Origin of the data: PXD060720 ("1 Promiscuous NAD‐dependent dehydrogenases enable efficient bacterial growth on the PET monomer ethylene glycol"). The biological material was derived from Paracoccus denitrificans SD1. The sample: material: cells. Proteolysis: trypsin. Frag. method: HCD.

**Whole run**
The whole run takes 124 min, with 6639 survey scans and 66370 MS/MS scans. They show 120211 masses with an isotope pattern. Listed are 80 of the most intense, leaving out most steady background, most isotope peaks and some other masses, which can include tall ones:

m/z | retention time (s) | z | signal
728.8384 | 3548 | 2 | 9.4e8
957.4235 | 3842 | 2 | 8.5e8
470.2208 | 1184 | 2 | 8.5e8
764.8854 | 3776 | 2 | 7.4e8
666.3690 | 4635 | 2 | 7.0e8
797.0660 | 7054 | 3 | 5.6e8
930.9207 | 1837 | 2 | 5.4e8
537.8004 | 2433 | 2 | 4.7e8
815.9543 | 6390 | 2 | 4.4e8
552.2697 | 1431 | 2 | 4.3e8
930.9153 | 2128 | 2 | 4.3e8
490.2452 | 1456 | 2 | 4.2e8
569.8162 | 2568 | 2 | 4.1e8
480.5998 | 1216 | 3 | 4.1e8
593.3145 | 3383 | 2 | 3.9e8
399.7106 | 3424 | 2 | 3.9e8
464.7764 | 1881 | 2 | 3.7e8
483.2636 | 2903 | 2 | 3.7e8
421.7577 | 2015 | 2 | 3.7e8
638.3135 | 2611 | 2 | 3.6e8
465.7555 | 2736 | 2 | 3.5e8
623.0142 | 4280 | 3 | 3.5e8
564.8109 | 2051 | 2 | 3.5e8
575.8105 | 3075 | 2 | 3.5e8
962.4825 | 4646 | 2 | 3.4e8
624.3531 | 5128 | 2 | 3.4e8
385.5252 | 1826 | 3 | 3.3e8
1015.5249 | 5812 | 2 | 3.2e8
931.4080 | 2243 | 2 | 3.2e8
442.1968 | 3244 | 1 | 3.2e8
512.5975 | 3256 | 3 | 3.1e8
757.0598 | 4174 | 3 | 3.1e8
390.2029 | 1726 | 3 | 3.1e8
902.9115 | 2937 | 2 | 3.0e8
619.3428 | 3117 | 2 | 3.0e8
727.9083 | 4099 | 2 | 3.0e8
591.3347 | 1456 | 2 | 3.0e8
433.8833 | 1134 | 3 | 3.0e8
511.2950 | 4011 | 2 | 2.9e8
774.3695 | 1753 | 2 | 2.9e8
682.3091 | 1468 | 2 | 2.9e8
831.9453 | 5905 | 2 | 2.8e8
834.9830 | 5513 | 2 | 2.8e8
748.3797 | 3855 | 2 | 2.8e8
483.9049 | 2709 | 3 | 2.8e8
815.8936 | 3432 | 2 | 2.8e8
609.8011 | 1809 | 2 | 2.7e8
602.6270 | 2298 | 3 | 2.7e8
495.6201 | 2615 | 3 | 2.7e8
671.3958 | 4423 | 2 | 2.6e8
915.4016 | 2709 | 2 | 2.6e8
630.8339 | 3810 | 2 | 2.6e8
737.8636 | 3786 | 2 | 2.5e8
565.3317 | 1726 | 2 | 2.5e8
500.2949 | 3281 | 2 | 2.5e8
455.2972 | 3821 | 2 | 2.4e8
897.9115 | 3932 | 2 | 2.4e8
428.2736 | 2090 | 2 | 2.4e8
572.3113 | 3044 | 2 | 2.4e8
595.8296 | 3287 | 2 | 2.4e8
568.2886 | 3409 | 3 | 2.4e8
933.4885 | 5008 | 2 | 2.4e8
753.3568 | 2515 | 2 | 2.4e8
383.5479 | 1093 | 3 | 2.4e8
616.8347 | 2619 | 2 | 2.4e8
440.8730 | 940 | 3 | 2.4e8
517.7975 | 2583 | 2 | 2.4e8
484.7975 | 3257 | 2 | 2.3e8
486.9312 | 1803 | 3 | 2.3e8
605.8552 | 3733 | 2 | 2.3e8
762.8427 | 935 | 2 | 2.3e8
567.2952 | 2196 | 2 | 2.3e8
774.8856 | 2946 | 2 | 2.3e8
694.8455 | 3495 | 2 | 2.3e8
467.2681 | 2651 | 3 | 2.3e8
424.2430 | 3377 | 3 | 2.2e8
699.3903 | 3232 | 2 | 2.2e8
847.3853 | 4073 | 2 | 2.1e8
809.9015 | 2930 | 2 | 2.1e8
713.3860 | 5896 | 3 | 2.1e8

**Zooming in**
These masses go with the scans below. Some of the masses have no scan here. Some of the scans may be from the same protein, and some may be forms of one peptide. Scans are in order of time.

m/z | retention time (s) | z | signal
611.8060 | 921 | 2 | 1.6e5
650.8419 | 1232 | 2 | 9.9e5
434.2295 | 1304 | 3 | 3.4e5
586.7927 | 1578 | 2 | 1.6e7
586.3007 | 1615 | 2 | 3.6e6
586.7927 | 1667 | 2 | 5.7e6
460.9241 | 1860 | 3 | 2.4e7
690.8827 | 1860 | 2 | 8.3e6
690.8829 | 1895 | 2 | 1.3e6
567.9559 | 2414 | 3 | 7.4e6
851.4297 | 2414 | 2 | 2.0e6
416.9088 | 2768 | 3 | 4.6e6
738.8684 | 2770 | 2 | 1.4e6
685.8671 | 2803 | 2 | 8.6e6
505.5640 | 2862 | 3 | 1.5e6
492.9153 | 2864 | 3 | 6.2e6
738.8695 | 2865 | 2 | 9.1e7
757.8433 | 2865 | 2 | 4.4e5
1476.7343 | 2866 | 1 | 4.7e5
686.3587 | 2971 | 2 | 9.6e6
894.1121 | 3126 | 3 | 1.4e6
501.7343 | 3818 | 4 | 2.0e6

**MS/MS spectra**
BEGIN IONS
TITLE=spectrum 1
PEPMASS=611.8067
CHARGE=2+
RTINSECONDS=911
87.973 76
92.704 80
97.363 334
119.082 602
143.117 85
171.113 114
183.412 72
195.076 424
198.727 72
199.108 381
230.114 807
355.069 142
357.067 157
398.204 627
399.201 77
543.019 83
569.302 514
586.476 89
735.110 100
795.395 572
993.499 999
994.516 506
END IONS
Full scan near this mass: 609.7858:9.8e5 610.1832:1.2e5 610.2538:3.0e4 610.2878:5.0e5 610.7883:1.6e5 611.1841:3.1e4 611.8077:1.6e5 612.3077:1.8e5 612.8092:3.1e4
Matched peaks: 171.113 -> internal PT-CO, 199.108 -> internal PT, 230.114 -> b2, 398.204 -> y7++, 569.302 -> y5, 795.395 -> y7, 993.499 -> y9
Ranking:
1. TQPTPEPEPAR (fairly confident, 90%)
Source protein: Polymer-forming cytoskeletal protein (Pden_4474, A1BAJ4)

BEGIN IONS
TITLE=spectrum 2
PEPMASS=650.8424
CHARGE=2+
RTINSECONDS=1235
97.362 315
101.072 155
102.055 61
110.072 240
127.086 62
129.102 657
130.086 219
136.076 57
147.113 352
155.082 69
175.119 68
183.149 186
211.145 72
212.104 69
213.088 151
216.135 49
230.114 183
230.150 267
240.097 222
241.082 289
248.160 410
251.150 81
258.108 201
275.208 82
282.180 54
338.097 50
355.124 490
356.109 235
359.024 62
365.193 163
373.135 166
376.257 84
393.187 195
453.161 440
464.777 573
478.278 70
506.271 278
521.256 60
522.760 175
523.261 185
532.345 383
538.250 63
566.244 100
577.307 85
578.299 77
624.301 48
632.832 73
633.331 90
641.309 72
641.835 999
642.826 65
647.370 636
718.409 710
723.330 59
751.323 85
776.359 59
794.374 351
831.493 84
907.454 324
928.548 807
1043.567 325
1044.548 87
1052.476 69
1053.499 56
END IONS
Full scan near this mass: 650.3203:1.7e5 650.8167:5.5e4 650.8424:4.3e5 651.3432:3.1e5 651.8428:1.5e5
Matched peaks: 101.072 -> a1, 102.055 -> imm(E), 129.102 -> y1-H2O, 130.086 -> y1-NH3, 147.113 -> y1, 183.149 -> internal PL-CO, 211.145 -> internal PL, 213.088 -> internal DP, 230.114 -> a2, 230.150 -> internal TK, 240.097 -> b2-H2O, 241.082 -> b2-NH3, 258.108 -> b2, 275.208 -> y2, 282.180 -> internal PLA, 355.124 -> b3-H2O, 356.109 -> b3-NH3, 373.135 -> b3, 376.257 -> y3, 453.161 -> b4-NH3, 464.777 -> y9++, 532.345 -> y5, 566.244 -> b5-NH3, 578.299 -> y11-NH3++, 641.835 -> precursor-H2O++, 647.370 -> y6, 718.409 -> y7, 751.323 -> b7-H2O, 831.493 -> y8, 928.548 -> y9, 1043.567 -> y10
Ranking:
1. QEDPLAN(+0.98)GVTKK (confident, 99%)
Source protein: Polymer-forming cytoskeletal protein (Pden_4474, A1BAJ4)

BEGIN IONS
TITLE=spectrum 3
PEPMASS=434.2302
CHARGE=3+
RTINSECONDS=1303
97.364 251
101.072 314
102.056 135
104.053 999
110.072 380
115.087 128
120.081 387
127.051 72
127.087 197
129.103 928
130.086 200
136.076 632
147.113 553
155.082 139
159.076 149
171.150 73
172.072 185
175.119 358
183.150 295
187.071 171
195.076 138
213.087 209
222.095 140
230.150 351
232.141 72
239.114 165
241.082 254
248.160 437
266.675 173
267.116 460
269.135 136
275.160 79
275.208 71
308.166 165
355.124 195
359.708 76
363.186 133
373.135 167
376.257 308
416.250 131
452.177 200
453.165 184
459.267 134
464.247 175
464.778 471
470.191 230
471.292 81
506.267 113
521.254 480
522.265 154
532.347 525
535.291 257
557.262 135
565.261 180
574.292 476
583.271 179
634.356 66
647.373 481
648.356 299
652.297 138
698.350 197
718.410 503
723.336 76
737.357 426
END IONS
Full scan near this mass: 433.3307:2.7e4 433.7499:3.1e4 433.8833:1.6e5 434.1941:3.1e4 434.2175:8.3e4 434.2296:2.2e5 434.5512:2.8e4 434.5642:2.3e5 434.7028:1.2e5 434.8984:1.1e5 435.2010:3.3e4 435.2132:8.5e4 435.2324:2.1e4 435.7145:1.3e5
The same neutral mass as scan 2, at another charge. The peaks in common include scan 2's b3, y1, y2, y3, y5, y6, y7 and y9++.
Matched peaks: 101.072 -> a1, 102.056 -> imm(E), 129.103 -> y1-H2O, 130.086 -> y1-NH3, 147.113 -> y1, 241.082 -> b2-NH3, 266.675 -> y5++, 275.208 -> y2, 355.124 -> b3-H2O, 359.708 -> y7++, 373.135 -> b3, 376.257 -> y3, 416.250 -> y8++, 452.177 -> b4-H2O, 453.165 -> b4-NH3, 464.778 -> y9++, 470.191 -> b4, 532.347 -> y5, 565.261 -> b5-H2O, 583.271 -> b5, 647.373 -> y6, 718.410 -> y7
Ranking:
1. QEDPLAN(+0.98)GVTKK (confident, 99%)
Source protein: Polymer-forming cytoskeletal protein (Pden_4474, A1BAJ4)

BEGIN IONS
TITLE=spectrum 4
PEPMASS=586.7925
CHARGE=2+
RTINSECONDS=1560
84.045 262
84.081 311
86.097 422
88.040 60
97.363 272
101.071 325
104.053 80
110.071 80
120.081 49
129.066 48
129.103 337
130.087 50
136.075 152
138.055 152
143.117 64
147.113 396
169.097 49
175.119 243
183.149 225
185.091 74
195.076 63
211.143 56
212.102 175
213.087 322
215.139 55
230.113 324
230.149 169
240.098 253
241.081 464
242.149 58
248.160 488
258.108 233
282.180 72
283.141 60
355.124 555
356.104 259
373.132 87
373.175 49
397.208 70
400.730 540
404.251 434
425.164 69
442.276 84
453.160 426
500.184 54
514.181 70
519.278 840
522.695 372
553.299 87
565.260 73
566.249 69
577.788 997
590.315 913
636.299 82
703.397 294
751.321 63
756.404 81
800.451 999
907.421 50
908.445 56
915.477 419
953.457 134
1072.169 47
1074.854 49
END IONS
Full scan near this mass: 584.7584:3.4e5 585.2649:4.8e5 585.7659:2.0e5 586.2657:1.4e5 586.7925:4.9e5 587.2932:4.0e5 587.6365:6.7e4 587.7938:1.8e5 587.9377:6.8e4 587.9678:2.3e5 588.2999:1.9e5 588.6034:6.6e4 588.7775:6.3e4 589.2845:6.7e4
Relative to scan 3, this peptide measures about 128.10 Da lighter. Shared peaks include that scan's b3 and y1. Moved by the same mass, divided by the ion's charge: that scan's y3 to 248.160 (y2 here), y5 to 404.251 (y4 here), y6 to 519.278 (y5 here), y7 to 590.315 (y6 here), y9++ to 400.730 (y8++ here).
Matched peaks: 84.045 -> imm(E-H2O), 84.081 -> imm(K-NH3), 86.097 -> imm(L/I), 88.040 -> imm(D), 101.071 -> a1, 129.103 -> y1-H2O, 130.087 -> y1-NH3, 147.113 -> y1, 183.149 -> internal PL-CO, 185.091 -> internal DP-CO, 211.143 -> internal PL, 213.087 -> internal DP, 230.113 -> a2, 230.149 -> y2-H2O, 240.098 -> b2-H2O, 241.081 -> b2-NH3, 248.160 -> y2, 258.108 -> b2, 282.180 -> internal PLA, 355.124 -> b3-H2O, 373.132 -> b3, 397.208 -> internal DPLA, 400.730 -> y8++, 404.251 -> y4, 453.160 -> b4-NH3, 519.278 -> y5, 553.299 -> internal PLAN(+0.98)GV, 565.260 -> b5-H2O, 566.249 -> b5-NH3, 577.788 -> precursor-H2O++, 590.315 -> y6, 636.299 -> b6-H2O, 703.397 -> y7, 751.321 -> b7-H2O, 800.451 -> y8, 907.421 -> b9-H2O, 915.477 -> y9
Ranking:
1. QEDPLAN(+0.98)GVTK (confident, 99%)
Source protein: Polymer-forming cytoskeletal protein (Pden_4474, A1BAJ4)

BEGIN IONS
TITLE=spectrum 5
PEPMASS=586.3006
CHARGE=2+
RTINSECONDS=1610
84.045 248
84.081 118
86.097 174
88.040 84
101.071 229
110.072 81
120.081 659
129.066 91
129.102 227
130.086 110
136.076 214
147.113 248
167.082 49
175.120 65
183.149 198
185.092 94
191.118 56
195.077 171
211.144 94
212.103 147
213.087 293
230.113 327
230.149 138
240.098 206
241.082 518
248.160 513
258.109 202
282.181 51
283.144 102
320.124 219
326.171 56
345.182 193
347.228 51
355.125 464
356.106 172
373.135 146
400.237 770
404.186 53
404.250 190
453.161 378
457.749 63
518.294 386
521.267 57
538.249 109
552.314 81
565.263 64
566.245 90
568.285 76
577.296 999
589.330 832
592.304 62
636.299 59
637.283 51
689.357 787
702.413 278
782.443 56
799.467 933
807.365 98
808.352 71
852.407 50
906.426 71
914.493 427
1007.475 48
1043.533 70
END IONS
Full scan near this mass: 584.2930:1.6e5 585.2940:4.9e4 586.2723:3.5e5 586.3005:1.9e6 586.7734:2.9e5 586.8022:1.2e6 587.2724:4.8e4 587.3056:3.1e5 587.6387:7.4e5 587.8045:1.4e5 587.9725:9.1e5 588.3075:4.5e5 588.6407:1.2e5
Compared with scan 4, the neutral mass is about 0.98 Da lighter. The peaks in common include scan 4's b2, b3, y1, y2 and y4. Shifted by that mass, divided by the ion's charge: scan 4's y5 to 518.294, y6 to 589.330, y7 to 702.413, y8 to 799.467, y8++ to 400.237.
Matched peaks: 84.045 -> imm(E-H2O), 84.081 -> imm(K-NH3), 86.097 -> imm(L/I), 88.040 -> imm(D), 101.071 -> a1, 129.102 -> y1-H2O, 130.086 -> y1-NH3, 147.113 -> y1, 183.149 -> internal PL-CO, 185.092 -> internal DP-CO, 211.144 -> internal PL, 213.087 -> internal DP, 230.113 -> a2, 230.149 -> y2-H2O, 240.098 -> b2-H2O, 241.082 -> b2-NH3, 248.160 -> y2, 258.109 -> b2, 282.181 -> internal PLA, 326.171 -> internal DPL, 347.228 -> y3, 355.125 -> b3-H2O, 356.106 -> b3-NH3, 373.135 -> b3, 400.237 -> y8++, 404.250 -> y4, 453.161 -> b4-NH3, 457.749 -> y9++, 518.294 -> y5, 552.314 -> internal PLANGV, 565.263 -> b5-H2O, 566.245 -> b5-NH3, 577.296 -> precursor-H2O++, 589.330 -> y6, 636.299 -> b6-H2O, 637.283 -> b6-NH3, 702.413 -> y7, 782.443 -> y8-NH3, 799.467 -> y8, 807.365 -> b8-H2O, 808.352 -> b8-NH3, 906.426 -> b9-H2O, 914.493 -> y9, 1007.475 -> b10-H2O, 1043.533 -> y10
Ranking:
1. QEDPLANGVTK (confident, 99%)
Source protein: Polymer-forming cytoskeletal protein (Pden_4474, A1BAJ4)

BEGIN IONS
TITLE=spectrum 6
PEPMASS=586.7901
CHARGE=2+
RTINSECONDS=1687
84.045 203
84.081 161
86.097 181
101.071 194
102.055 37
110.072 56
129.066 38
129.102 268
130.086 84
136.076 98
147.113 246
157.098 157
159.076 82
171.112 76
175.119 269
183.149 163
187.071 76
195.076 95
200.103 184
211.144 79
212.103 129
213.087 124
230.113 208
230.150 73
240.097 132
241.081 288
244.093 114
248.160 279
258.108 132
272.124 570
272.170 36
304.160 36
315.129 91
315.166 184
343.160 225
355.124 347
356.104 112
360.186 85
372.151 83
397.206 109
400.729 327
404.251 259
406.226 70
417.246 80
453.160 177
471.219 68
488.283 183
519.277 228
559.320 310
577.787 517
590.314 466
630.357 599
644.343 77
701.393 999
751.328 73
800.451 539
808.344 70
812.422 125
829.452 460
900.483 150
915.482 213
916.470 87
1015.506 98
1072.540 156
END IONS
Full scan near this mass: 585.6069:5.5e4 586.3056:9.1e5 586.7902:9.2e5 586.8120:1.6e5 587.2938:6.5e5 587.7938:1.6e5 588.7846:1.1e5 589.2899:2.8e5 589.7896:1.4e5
Same precursor as scan 4, but 2 min later. Recurring here: scan 4's y1, y2, y4, y5, y6, y8, y8++ and y9.
Matched peaks: 84.045 -> imm(E-H2O), 84.081 -> imm(K-NH3), 86.097 -> imm(L/I), 101.071 -> a1, 102.055 -> imm(E), 129.102 -> y1-H2O, 130.086 -> y1-NH3, 147.113 -> y1, 157.098 -> internal GV, 159.076 -> internal AN(+0.98)-CO, 183.149 -> internal PL-CO, 187.071 -> internal AN(+0.98), 211.144 -> internal PL, 213.087 -> internal DP, 230.113 -> a2, 230.150 -> y2-H2O, 240.097 -> b2-H2O, 241.081 -> b2-NH3, 244.093 -> internal AN(+0.98)G, 248.160 -> y2, 258.108 -> b2, 272.124 -> internal N(+0.98)GV, 343.160 -> internal AN(+0.98)GV, 355.124 -> b3-H2O, 356.104 -> b3-NH3, 397.206 -> internal DPLA, 400.729 -> y8++, 404.251 -> y4, 453.160 -> b4-NH3, 519.277 -> y5, 577.787 -> precursor-H2O++, 590.314 -> y6, 751.328 -> b7-H2O, 800.451 -> y8, 808.344 -> b8-H2O, 915.482 -> y9
Ranking:
1. QEDPLAN(+0.98)GVTK (confident, 99%)
Source protein: Polymer-forming cytoskeletal protein (Pden_4474, A1BAJ4)

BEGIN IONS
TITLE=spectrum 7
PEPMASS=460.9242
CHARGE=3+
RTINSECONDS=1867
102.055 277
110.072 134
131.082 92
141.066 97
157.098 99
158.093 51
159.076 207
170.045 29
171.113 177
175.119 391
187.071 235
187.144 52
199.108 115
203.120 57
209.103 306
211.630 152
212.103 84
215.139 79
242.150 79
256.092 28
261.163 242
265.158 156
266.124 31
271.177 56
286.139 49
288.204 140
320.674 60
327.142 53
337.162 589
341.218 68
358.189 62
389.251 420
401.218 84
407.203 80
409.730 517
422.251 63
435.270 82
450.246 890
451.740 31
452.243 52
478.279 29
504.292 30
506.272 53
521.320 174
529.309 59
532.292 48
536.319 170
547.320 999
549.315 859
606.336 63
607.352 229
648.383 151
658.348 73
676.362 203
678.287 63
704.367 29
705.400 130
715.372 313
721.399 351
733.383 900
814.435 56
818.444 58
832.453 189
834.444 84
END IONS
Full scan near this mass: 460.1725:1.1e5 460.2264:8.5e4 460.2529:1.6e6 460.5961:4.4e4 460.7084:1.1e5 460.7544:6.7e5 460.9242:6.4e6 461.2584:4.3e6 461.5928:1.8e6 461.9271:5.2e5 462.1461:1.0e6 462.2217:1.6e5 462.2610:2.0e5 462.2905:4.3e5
Matched peaks: 102.055 -> imm(E), 110.072 -> imm(H), 131.082 -> internal SA-CO, 141.066 -> internal SA-H2O, 157.098 -> internal VG, 158.093 -> y1-NH3, 159.076 -> internal SA, 175.119 -> y1, 187.071 -> internal GE, 187.144 -> internal TI-CO, 209.103 -> b2, 215.139 -> internal TI, 242.150 -> internal QL, 265.158 -> y5-H2O++, 266.124 -> internal HQ, 271.177 -> y2-NH3, 286.139 -> internal VGE, 288.204 -> y2, 337.162 -> b3, 341.218 -> internal QLV, 358.189 -> y7-H2O++, 389.251 -> y3, 422.251 -> a4, 450.246 -> b4, 452.243 -> b9-H2O++, 478.279 -> internal HQLV, 521.320 -> a5, 529.309 -> y5-H2O, 532.292 -> b5-NH3, 547.320 -> y5, 549.315 -> b5, 648.383 -> b6, 658.348 -> y6-H2O, 676.362 -> y6, 705.400 -> b7, 715.372 -> y7-H2O, 733.383 -> y7, 814.435 -> y8-H2O, 832.453 -> y8, 834.444 -> b8
Ranking:
1. AHQLVVGESATIR (confident, 99%)
Source protein: Polymer-forming cytoskeletal protein (Pden_4474, A1BAJ4)

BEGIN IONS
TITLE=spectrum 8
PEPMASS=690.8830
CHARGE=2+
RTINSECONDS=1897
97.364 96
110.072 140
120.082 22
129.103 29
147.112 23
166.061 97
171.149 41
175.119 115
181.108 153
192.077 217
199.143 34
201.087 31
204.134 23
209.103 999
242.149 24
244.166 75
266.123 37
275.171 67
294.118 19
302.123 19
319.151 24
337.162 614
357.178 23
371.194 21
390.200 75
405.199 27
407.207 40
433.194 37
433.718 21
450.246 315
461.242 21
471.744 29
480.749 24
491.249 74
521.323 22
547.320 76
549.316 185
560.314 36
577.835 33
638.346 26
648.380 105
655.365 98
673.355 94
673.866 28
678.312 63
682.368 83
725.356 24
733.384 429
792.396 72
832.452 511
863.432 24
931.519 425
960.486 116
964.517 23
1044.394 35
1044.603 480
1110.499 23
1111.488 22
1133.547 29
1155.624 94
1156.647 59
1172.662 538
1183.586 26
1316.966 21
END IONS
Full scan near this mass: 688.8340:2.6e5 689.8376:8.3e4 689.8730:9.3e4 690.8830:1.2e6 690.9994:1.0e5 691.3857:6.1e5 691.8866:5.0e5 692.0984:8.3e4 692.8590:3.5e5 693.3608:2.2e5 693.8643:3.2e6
Same neutral mass as scan 7, in a different charge state. The peaks in common include that scan's b3, b4, b5, b6, y1, y5, y7 and y8.
Matched peaks: 110.072 -> imm(H), 171.149 -> internal VV-CO, 175.119 -> y1, 181.108 -> a2, 199.143 -> internal VV, 209.103 -> b2, 242.149 -> internal QL, 266.123 -> internal HQ, 319.151 -> b3-H2O, 337.162 -> b3, 450.246 -> b4, 461.242 -> b9++, 521.323 -> a5, 547.320 -> y5, 549.316 -> b5, 577.835 -> y11-H2O++, 648.380 -> b6, 655.365 -> y12++, 682.368 -> precursor-NH3++, 733.384 -> y7, 832.452 -> y8, 931.519 -> y9, 1044.603 -> y10, 1172.662 -> y11
Ranking:
1. AHQLVVGESATIR (confident, 99%)
Source protein: Polymer-forming cytoskeletal protein (Pden_4474, A1BAJ4)
Probably mixed in: TGHHPPPAAEDPATMVQSAR, charge 3, m/z 690.66; its peaks: 433.194 -> b4, 560.314 -> y5, 960.486 -> y9, 1110.499 -> b11

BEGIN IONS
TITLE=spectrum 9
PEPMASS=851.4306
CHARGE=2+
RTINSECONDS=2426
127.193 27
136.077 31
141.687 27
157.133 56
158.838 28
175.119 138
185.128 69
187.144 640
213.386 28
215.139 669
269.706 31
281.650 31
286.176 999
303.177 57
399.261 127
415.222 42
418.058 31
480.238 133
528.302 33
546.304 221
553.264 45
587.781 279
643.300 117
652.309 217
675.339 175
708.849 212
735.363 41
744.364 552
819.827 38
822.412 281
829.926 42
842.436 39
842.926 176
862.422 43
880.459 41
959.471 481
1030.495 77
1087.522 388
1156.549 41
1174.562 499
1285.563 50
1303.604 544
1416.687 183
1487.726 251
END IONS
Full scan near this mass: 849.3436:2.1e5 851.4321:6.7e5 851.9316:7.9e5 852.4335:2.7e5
Matched peaks: 157.133 -> internal IA-CO, 175.119 -> y1, 185.128 -> internal IA, 187.144 -> a2, 215.139 -> b2, 286.176 -> b3, 303.177 -> y2, 399.261 -> b4, 480.238 -> y8++, 528.302 -> b5, 546.304 -> y5, 587.781 -> y11++, 643.300 -> y12-H2O++, 652.309 -> y12++, 675.339 -> y6, 708.849 -> y13++, 735.363 -> y14-H2O++, 744.364 -> y14++, 822.412 -> y7, 842.926 -> precursor-NH3++, 880.459 -> b9, 959.471 -> y8, 1087.522 -> y10, 1174.562 -> y11, 1303.604 -> y12, 1416.687 -> y13, 1487.726 -> y14
Ranking:
1. TIAIESGAHFEGSVQR (confident, 99%)
Source protein: Polymer-forming cytoskeletal protein (Pden_4474, A1BAJ4)

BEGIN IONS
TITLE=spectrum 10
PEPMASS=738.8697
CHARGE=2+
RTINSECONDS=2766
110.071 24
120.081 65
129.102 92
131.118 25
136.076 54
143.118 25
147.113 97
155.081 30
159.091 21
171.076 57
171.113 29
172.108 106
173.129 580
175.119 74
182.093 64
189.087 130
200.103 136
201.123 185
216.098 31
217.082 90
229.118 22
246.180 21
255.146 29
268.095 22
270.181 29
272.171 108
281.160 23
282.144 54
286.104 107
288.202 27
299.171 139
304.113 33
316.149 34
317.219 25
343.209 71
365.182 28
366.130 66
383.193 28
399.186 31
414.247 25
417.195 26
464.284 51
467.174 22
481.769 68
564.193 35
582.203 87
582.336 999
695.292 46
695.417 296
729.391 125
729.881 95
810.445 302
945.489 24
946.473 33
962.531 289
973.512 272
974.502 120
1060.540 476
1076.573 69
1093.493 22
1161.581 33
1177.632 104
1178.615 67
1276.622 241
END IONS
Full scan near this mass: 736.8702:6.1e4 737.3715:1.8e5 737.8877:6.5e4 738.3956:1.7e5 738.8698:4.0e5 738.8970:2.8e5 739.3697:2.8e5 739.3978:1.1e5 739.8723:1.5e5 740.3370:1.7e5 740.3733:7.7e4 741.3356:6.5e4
Matched peaks: 136.076 -> imm(Y), 171.076 -> internal TS-H2O, 173.129 -> a2, 175.119 -> y1, 189.087 -> internal TS, 201.123 -> b2, 217.082 -> internal DT, 229.118 -> internal LD, 255.146 -> y2-NH3, 272.171 -> y2, 286.104 -> internal DTS-H2O, 304.113 -> internal DTS, 316.149 -> b3, 343.209 -> y3, 366.130 -> internal SYD, 399.186 -> b4-H2O, 414.247 -> y4, 417.195 -> b4, 467.174 -> internal DTSY, 582.336 -> y6, 695.417 -> y7, 810.445 -> y8, 973.512 -> y9, 1060.540 -> y10, 1161.581 -> y11, 1276.622 -> y12
Ranking:
1. SLDTSYDIPAAAPR (confident, 99%)
Source protein: Polymer-forming cytoskeletal protein (Pden_4474, A1BAJ4)
Probably mixed in: QAVTNPSNTVFAVK, charge 2, m/z 738.39; its peaks: 147.113 -> y1, 200.103 -> b2, 246.180 -> y2, 299.171 -> b3, 317.219 -> y3, 464.284 -> y4, 962.531 -> y9, 1076.573 -> y10

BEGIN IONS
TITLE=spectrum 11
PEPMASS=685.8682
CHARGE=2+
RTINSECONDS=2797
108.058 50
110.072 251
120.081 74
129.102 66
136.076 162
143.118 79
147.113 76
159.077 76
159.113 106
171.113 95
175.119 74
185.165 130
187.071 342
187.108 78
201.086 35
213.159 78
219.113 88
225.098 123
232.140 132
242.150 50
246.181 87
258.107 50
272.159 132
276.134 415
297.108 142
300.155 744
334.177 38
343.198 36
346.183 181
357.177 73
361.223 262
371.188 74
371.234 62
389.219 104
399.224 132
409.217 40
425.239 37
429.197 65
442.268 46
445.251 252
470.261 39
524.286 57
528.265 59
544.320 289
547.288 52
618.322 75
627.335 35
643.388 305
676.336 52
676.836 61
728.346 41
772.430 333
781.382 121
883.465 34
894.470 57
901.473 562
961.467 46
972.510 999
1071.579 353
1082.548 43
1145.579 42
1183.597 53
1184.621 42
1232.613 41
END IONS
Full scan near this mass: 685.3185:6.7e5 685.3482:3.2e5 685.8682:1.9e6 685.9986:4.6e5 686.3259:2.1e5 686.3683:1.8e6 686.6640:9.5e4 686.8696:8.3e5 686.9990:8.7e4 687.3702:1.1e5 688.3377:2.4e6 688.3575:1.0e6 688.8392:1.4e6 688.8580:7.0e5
Matched peaks: 143.118 -> internal VA-CO, 159.077 -> a2, 171.113 -> internal VA, 175.119 -> y1, 185.165 -> internal IV-CO, 187.071 -> b2, 201.086 -> internal AE, 213.159 -> internal IV, 232.140 -> y2, 272.159 -> a3, 300.155 -> b3, 346.183 -> y3, 399.224 -> b4, 429.197 -> internal VAEE, 442.268 -> a5, 445.251 -> y4, 470.261 -> b5, 544.320 -> y5, 643.388 -> y6, 728.346 -> b7, 772.430 -> y7, 883.465 -> y8-H2O, 901.473 -> y8, 972.510 -> y9, 1071.579 -> y10
Ranking:
1. GEIVAEEVVVNGR (confident, 99%)
Source protein: Polymer-forming cytoskeletal protein (Pden_4474, A1BAJ4)

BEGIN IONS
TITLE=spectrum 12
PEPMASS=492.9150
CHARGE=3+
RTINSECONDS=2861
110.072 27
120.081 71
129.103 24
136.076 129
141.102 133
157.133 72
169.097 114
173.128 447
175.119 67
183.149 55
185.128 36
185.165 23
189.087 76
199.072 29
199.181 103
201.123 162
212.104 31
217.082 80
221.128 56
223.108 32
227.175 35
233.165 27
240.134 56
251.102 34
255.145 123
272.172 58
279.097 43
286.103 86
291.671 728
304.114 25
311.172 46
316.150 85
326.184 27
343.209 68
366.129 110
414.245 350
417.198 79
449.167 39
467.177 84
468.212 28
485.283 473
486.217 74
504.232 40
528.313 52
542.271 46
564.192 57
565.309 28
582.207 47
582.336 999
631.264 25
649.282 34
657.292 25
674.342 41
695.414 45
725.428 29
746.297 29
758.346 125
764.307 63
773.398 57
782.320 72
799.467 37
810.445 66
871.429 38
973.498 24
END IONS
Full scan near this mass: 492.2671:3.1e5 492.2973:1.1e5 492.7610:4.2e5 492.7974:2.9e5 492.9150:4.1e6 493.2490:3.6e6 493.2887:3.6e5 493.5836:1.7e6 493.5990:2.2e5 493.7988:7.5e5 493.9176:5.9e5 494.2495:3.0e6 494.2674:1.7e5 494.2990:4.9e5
Same neutral mass as scan 10, at another charge, but 2 min later. The peaks in common include that scan's b4, y1, y2, y3, y4, y6, y7 and y8.
Matched peaks: 136.076 -> imm(Y), 141.102 -> internal PA-CO, 169.097 -> internal PA, 173.128 -> a2, 175.119 -> y1, 189.087 -> internal TS, 199.072 -> internal DT-H2O, 201.123 -> b2, 217.082 -> internal DT, 223.108 -> internal SY-CO, 240.134 -> internal PAA, 251.102 -> internal SY, 255.145 -> y2-NH3, 272.172 -> y2, 279.097 -> internal YD, 286.103 -> internal DTS-H2O, 291.671 -> y6++, 304.114 -> internal DTS, 311.172 -> internal PAAA, 316.150 -> b3, 326.184 -> y3-NH3, 343.209 -> y3, 366.129 -> internal SYD, 414.245 -> y4, 417.198 -> b4, 467.177 -> internal DTSY, 485.283 -> y5, 486.217 -> b5-H2O, 504.232 -> b5, 565.309 -> y6-NH3, 582.336 -> y6, 649.282 -> b6-H2O, 695.414 -> y7, 764.307 -> b7-H2O, 782.320 -> b7, 810.445 -> y8
Ranking:
1. SLDTSYDIPAAAPR (confident, 99%)
Source protein: Polymer-forming cytoskeletal protein (Pden_4474, A1BAJ4)

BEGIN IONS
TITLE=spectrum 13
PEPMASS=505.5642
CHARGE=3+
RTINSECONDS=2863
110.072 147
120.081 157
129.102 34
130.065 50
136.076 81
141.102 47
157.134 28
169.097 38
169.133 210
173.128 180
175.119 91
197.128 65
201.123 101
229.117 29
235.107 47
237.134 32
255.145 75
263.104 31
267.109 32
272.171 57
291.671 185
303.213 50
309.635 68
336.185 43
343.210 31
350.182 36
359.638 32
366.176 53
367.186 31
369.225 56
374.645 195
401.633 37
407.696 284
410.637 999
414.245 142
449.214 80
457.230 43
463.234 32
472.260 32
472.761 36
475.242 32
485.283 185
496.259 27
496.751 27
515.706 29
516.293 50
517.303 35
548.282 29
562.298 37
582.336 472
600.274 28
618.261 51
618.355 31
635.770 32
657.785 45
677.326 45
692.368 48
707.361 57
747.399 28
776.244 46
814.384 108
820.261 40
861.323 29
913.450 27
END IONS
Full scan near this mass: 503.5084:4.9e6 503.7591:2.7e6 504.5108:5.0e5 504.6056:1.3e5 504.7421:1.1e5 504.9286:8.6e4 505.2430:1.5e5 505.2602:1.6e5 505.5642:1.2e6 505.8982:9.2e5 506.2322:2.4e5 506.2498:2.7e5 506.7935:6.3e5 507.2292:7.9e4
Compared with scan 10, the neutral mass is about 37.95 Da heavier. Shared peaks include that scan's b2, y1, y2, y3, y4 and y6.
Matched peaks: 136.076 -> imm(Y), 173.128 -> a2, 175.119 -> y1, 201.123 -> b2, 255.145 -> y2-NH3, 272.171 -> y2, 291.671 -> y6++, 343.210 -> y3, 414.245 -> y4, 485.283 -> y5, 582.336 -> y6, 600.274 -> y11++, 657.785 -> y12++, 820.261 -> b7
Ranking:
1. SLDTSYDIPAAAPR, carrying a calcium ion in place of two protons (+37.947 Da) at an undetermined site (fairly confident, 90%)
Source protein: Polymer-forming cytoskeletal protein (Pden_4474, A1BAJ4)

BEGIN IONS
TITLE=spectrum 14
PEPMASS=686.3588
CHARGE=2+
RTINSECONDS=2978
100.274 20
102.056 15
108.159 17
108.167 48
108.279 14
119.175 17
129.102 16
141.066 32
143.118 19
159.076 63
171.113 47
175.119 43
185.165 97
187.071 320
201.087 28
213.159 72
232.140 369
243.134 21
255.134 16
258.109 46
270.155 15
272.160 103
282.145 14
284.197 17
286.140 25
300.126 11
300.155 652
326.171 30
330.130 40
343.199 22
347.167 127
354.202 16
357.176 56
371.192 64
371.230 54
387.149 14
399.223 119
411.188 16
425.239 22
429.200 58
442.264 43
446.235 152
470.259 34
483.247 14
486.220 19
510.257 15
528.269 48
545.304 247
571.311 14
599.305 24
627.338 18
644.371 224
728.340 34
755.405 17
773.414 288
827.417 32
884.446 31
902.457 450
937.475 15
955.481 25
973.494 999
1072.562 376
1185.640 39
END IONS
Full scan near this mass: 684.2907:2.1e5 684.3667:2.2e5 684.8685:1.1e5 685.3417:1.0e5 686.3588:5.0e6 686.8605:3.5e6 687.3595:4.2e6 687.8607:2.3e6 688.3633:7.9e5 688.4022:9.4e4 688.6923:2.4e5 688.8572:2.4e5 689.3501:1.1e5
Compared with scan 11, the neutral mass is about 0.98 Da heavier. The peaks in common include scan 11's b2, b3, b4, b5, b7, y1 and y2. Moved by the same mass: that scan's y3 to 347.167, y4 to 446.235, y5 to 545.304, y6 to 644.371, y7 to 773.414.
Matched peaks: 102.056 -> imm(E), 143.118 -> internal VA-CO, 159.076 -> a2, 171.113 -> internal VA, 175.119 -> y1, 185.165 -> internal IV-CO, 187.071 -> b2, 201.087 -> internal AE, 213.159 -> internal IV, 232.140 -> y2, 243.134 -> internal EI, 272.160 -> a3, 282.145 -> b3-H2O, 284.197 -> internal IVA, 300.155 -> b3, 330.130 -> internal AEE, 347.167 -> y3, 371.192 -> internal VVN(+0.98)G, 371.230 -> a4, 399.223 -> b4, 429.200 -> internal VAEE, 442.264 -> a5, 446.235 -> y4, 470.259 -> b5, 545.304 -> y5, 571.311 -> a6, 599.305 -> b6, 644.371 -> y6, 728.340 -> b7, 755.405 -> y7-H2O, 773.414 -> y7, 827.417 -> b8, 884.446 -> y8-H2O, 902.457 -> y8, 955.481 -> y9-H2O, 973.494 -> y9, 1072.562 -> y10, 1185.640 -> y11
Ranking:
1. GEIVAEEVVVN(+0.98)GR (confident, 99%)
Source protein: Polymer-forming cytoskeletal protein (Pden_4474, A1BAJ4)

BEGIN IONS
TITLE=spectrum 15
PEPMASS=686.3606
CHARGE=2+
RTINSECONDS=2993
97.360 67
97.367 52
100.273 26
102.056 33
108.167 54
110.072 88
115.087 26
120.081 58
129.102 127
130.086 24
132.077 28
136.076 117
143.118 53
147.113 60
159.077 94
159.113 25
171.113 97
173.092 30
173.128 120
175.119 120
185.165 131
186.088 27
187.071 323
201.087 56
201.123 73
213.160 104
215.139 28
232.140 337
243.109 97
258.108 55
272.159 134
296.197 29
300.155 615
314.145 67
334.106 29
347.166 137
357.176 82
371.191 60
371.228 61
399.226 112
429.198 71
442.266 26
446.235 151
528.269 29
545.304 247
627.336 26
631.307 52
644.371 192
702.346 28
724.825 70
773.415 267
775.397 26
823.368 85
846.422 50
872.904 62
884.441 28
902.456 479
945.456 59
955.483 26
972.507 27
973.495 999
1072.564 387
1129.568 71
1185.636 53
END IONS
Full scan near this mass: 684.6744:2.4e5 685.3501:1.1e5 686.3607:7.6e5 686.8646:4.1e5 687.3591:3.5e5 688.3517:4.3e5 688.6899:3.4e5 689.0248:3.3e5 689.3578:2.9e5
Same precursor as scan 14 and at about the same time. Shared peaks include that scan's y3, y4, y5, y6, y7, y8, y9 and y10.
Matched peaks: 102.056 -> imm(E), 143.118 -> internal VA-CO, 159.077 -> a2, 171.113 -> internal VA, 173.092 -> internal AE-CO, 175.119 -> y1, 185.165 -> internal IV-CO, 187.071 -> b2, 201.087 -> internal AE, 213.160 -> internal IV, 232.140 -> y2, 272.159 -> a3, 300.155 -> b3, 347.166 -> y3, 371.191 -> internal VVN(+0.98)G, 371.228 -> a4, 399.226 -> b4, 429.198 -> internal VAEE, 446.235 -> y4, 545.304 -> y5, 644.371 -> y6, 773.415 -> y7, 884.441 -> y8-H2O, 902.456 -> y8, 955.483 -> y9-H2O, 973.495 -> y9, 1072.564 -> y10
Ranking:
1. GEIVAEEVVVN(+0.98)GR (confident, 99%)
Source protein: Polymer-forming cytoskeletal protein (Pden_4474, A1BAJ4)

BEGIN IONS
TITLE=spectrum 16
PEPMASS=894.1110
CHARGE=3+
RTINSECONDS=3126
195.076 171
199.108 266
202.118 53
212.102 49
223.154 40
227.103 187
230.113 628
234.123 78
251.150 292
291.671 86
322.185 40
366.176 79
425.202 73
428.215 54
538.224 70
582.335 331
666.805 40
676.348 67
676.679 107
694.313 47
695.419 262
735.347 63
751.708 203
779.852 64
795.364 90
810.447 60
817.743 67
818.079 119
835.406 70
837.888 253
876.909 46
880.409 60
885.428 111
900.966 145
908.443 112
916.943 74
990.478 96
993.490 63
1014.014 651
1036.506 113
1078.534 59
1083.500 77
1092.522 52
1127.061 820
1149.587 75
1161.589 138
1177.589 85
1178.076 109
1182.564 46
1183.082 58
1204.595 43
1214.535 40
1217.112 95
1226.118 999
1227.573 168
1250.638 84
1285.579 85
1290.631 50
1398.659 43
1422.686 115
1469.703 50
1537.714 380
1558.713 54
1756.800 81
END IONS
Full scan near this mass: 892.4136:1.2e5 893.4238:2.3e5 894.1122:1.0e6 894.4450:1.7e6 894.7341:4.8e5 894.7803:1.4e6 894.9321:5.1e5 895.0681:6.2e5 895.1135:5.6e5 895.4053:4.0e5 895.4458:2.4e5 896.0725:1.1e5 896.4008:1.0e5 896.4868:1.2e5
Compared with scan 10, this peptide measures about 1203.59 Da heavier. The peaks in common include that scan's y6, y7, y8 and y11.
Matched peaks: 199.108 -> internal PT, 202.118 -> a2, 212.102 -> b2-H2O, 227.103 -> internal PE, 230.113 -> b2, 291.671 -> y6++, 425.202 -> internal PTPE, 428.215 -> b4, 582.335 -> y6, 695.419 -> y7, 810.447 -> y8, 817.743 -> y23+++, 818.079 -> y23+++ M+1, 880.409 -> b8, 900.966 -> y17++, 1014.014 -> y19++, 1078.534 -> y20++, 1127.061 -> y21++, 1161.589 -> y11, 1177.589 -> y22++, 1204.595 -> b11, 1217.112 -> y23-H2O++, 1226.118 -> y23++
Ranking:
1. TQPTPEPEPARSLDTSYDIPAAAPR (fairly confident, 90%)
Source protein: Polymer-forming cytoskeletal protein (Pden_4474, A1BAJ4)

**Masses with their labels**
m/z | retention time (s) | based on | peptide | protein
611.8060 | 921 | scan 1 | TQPTPEPEPAR | Polymer-forming cytoskeletal protein (A1BAJ4)
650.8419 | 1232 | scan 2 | QEDPLAN(+0.98)GVTKK | Polymer-forming cytoskeletal protein (A1BAJ4)
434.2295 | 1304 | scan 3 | QEDPLAN(+0.98)GVTKK | Polymer-forming cytoskeletal protein (A1BAJ4)
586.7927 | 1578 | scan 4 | QEDPLAN(+0.98)GVTK | Polymer-forming cytoskeletal protein (A1BAJ4)
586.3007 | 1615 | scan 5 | QEDPLANGVTK | Polymer-forming cytoskeletal protein (A1BAJ4)
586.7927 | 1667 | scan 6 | QEDPLAN(+0.98)GVTK | Polymer-forming cytoskeletal protein (A1BAJ4)
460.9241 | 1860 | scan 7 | AHQLVVGESATIR | Polymer-forming cytoskeletal protein (A1BAJ4)
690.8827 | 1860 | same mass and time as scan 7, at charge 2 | AHQLVVGESATIR | Polymer-forming cytoskeletal protein (A1BAJ4)
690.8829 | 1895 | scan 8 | AHQLVVGESATIR | Polymer-forming cytoskeletal protein (A1BAJ4)
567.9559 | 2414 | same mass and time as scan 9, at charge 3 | TIAIESGAHFEGSVQR | Polymer-forming cytoskeletal protein (A1BAJ4)
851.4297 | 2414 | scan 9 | TIAIESGAHFEGSVQR | Polymer-forming cytoskeletal protein (A1BAJ4)
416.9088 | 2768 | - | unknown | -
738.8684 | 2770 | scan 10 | SLDTSYDIPAAAPR | Polymer-forming cytoskeletal protein (A1BAJ4)
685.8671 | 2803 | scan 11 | GEIVAEEVVVNGR | Polymer-forming cytoskeletal protein (A1BAJ4)
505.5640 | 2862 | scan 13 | SLDTSYDIPAAAPR and a calcium ion in place of two protons (+37.947 Da), position not fixed by the fragments | Polymer-forming cytoskeletal protein (A1BAJ4)
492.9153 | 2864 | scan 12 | SLDTSYDIPAAAPR | Polymer-forming cytoskeletal protein (A1BAJ4)
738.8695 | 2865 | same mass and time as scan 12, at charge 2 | SLDTSYDIPAAAPR | Polymer-forming cytoskeletal protein (A1BAJ4)
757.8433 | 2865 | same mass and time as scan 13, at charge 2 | SLDTSYDIPAAAPR with a calcium ion in place of two protons (+37.947 Da) (unlocalised) | Polymer-forming cytoskeletal protein (A1BAJ4)
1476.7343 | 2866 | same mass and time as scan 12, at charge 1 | SLDTSYDIPAAAPR | Polymer-forming cytoskeletal protein (A1BAJ4)
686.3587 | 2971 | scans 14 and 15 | GEIVAEEVVVN(+0.98)GR | Polymer-forming cytoskeletal protein (A1BAJ4)
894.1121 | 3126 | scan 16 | TQPTPEPEPARSLDTSYDIPAAAPR | Polymer-forming cytoskeletal protein (A1BAJ4)
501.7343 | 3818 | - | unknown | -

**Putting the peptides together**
- Scans 1, 2, 3, 4, 5, 6, 7, 8, 9, 10, 11, 12, 13, 14, 15 and 16: 8 peptides of Polymer-forming cytoskeletal protein (Pden_4474, A1BAJ4). These scans cover residues 14-38, 74-99 and 125-152 of its 165 residues.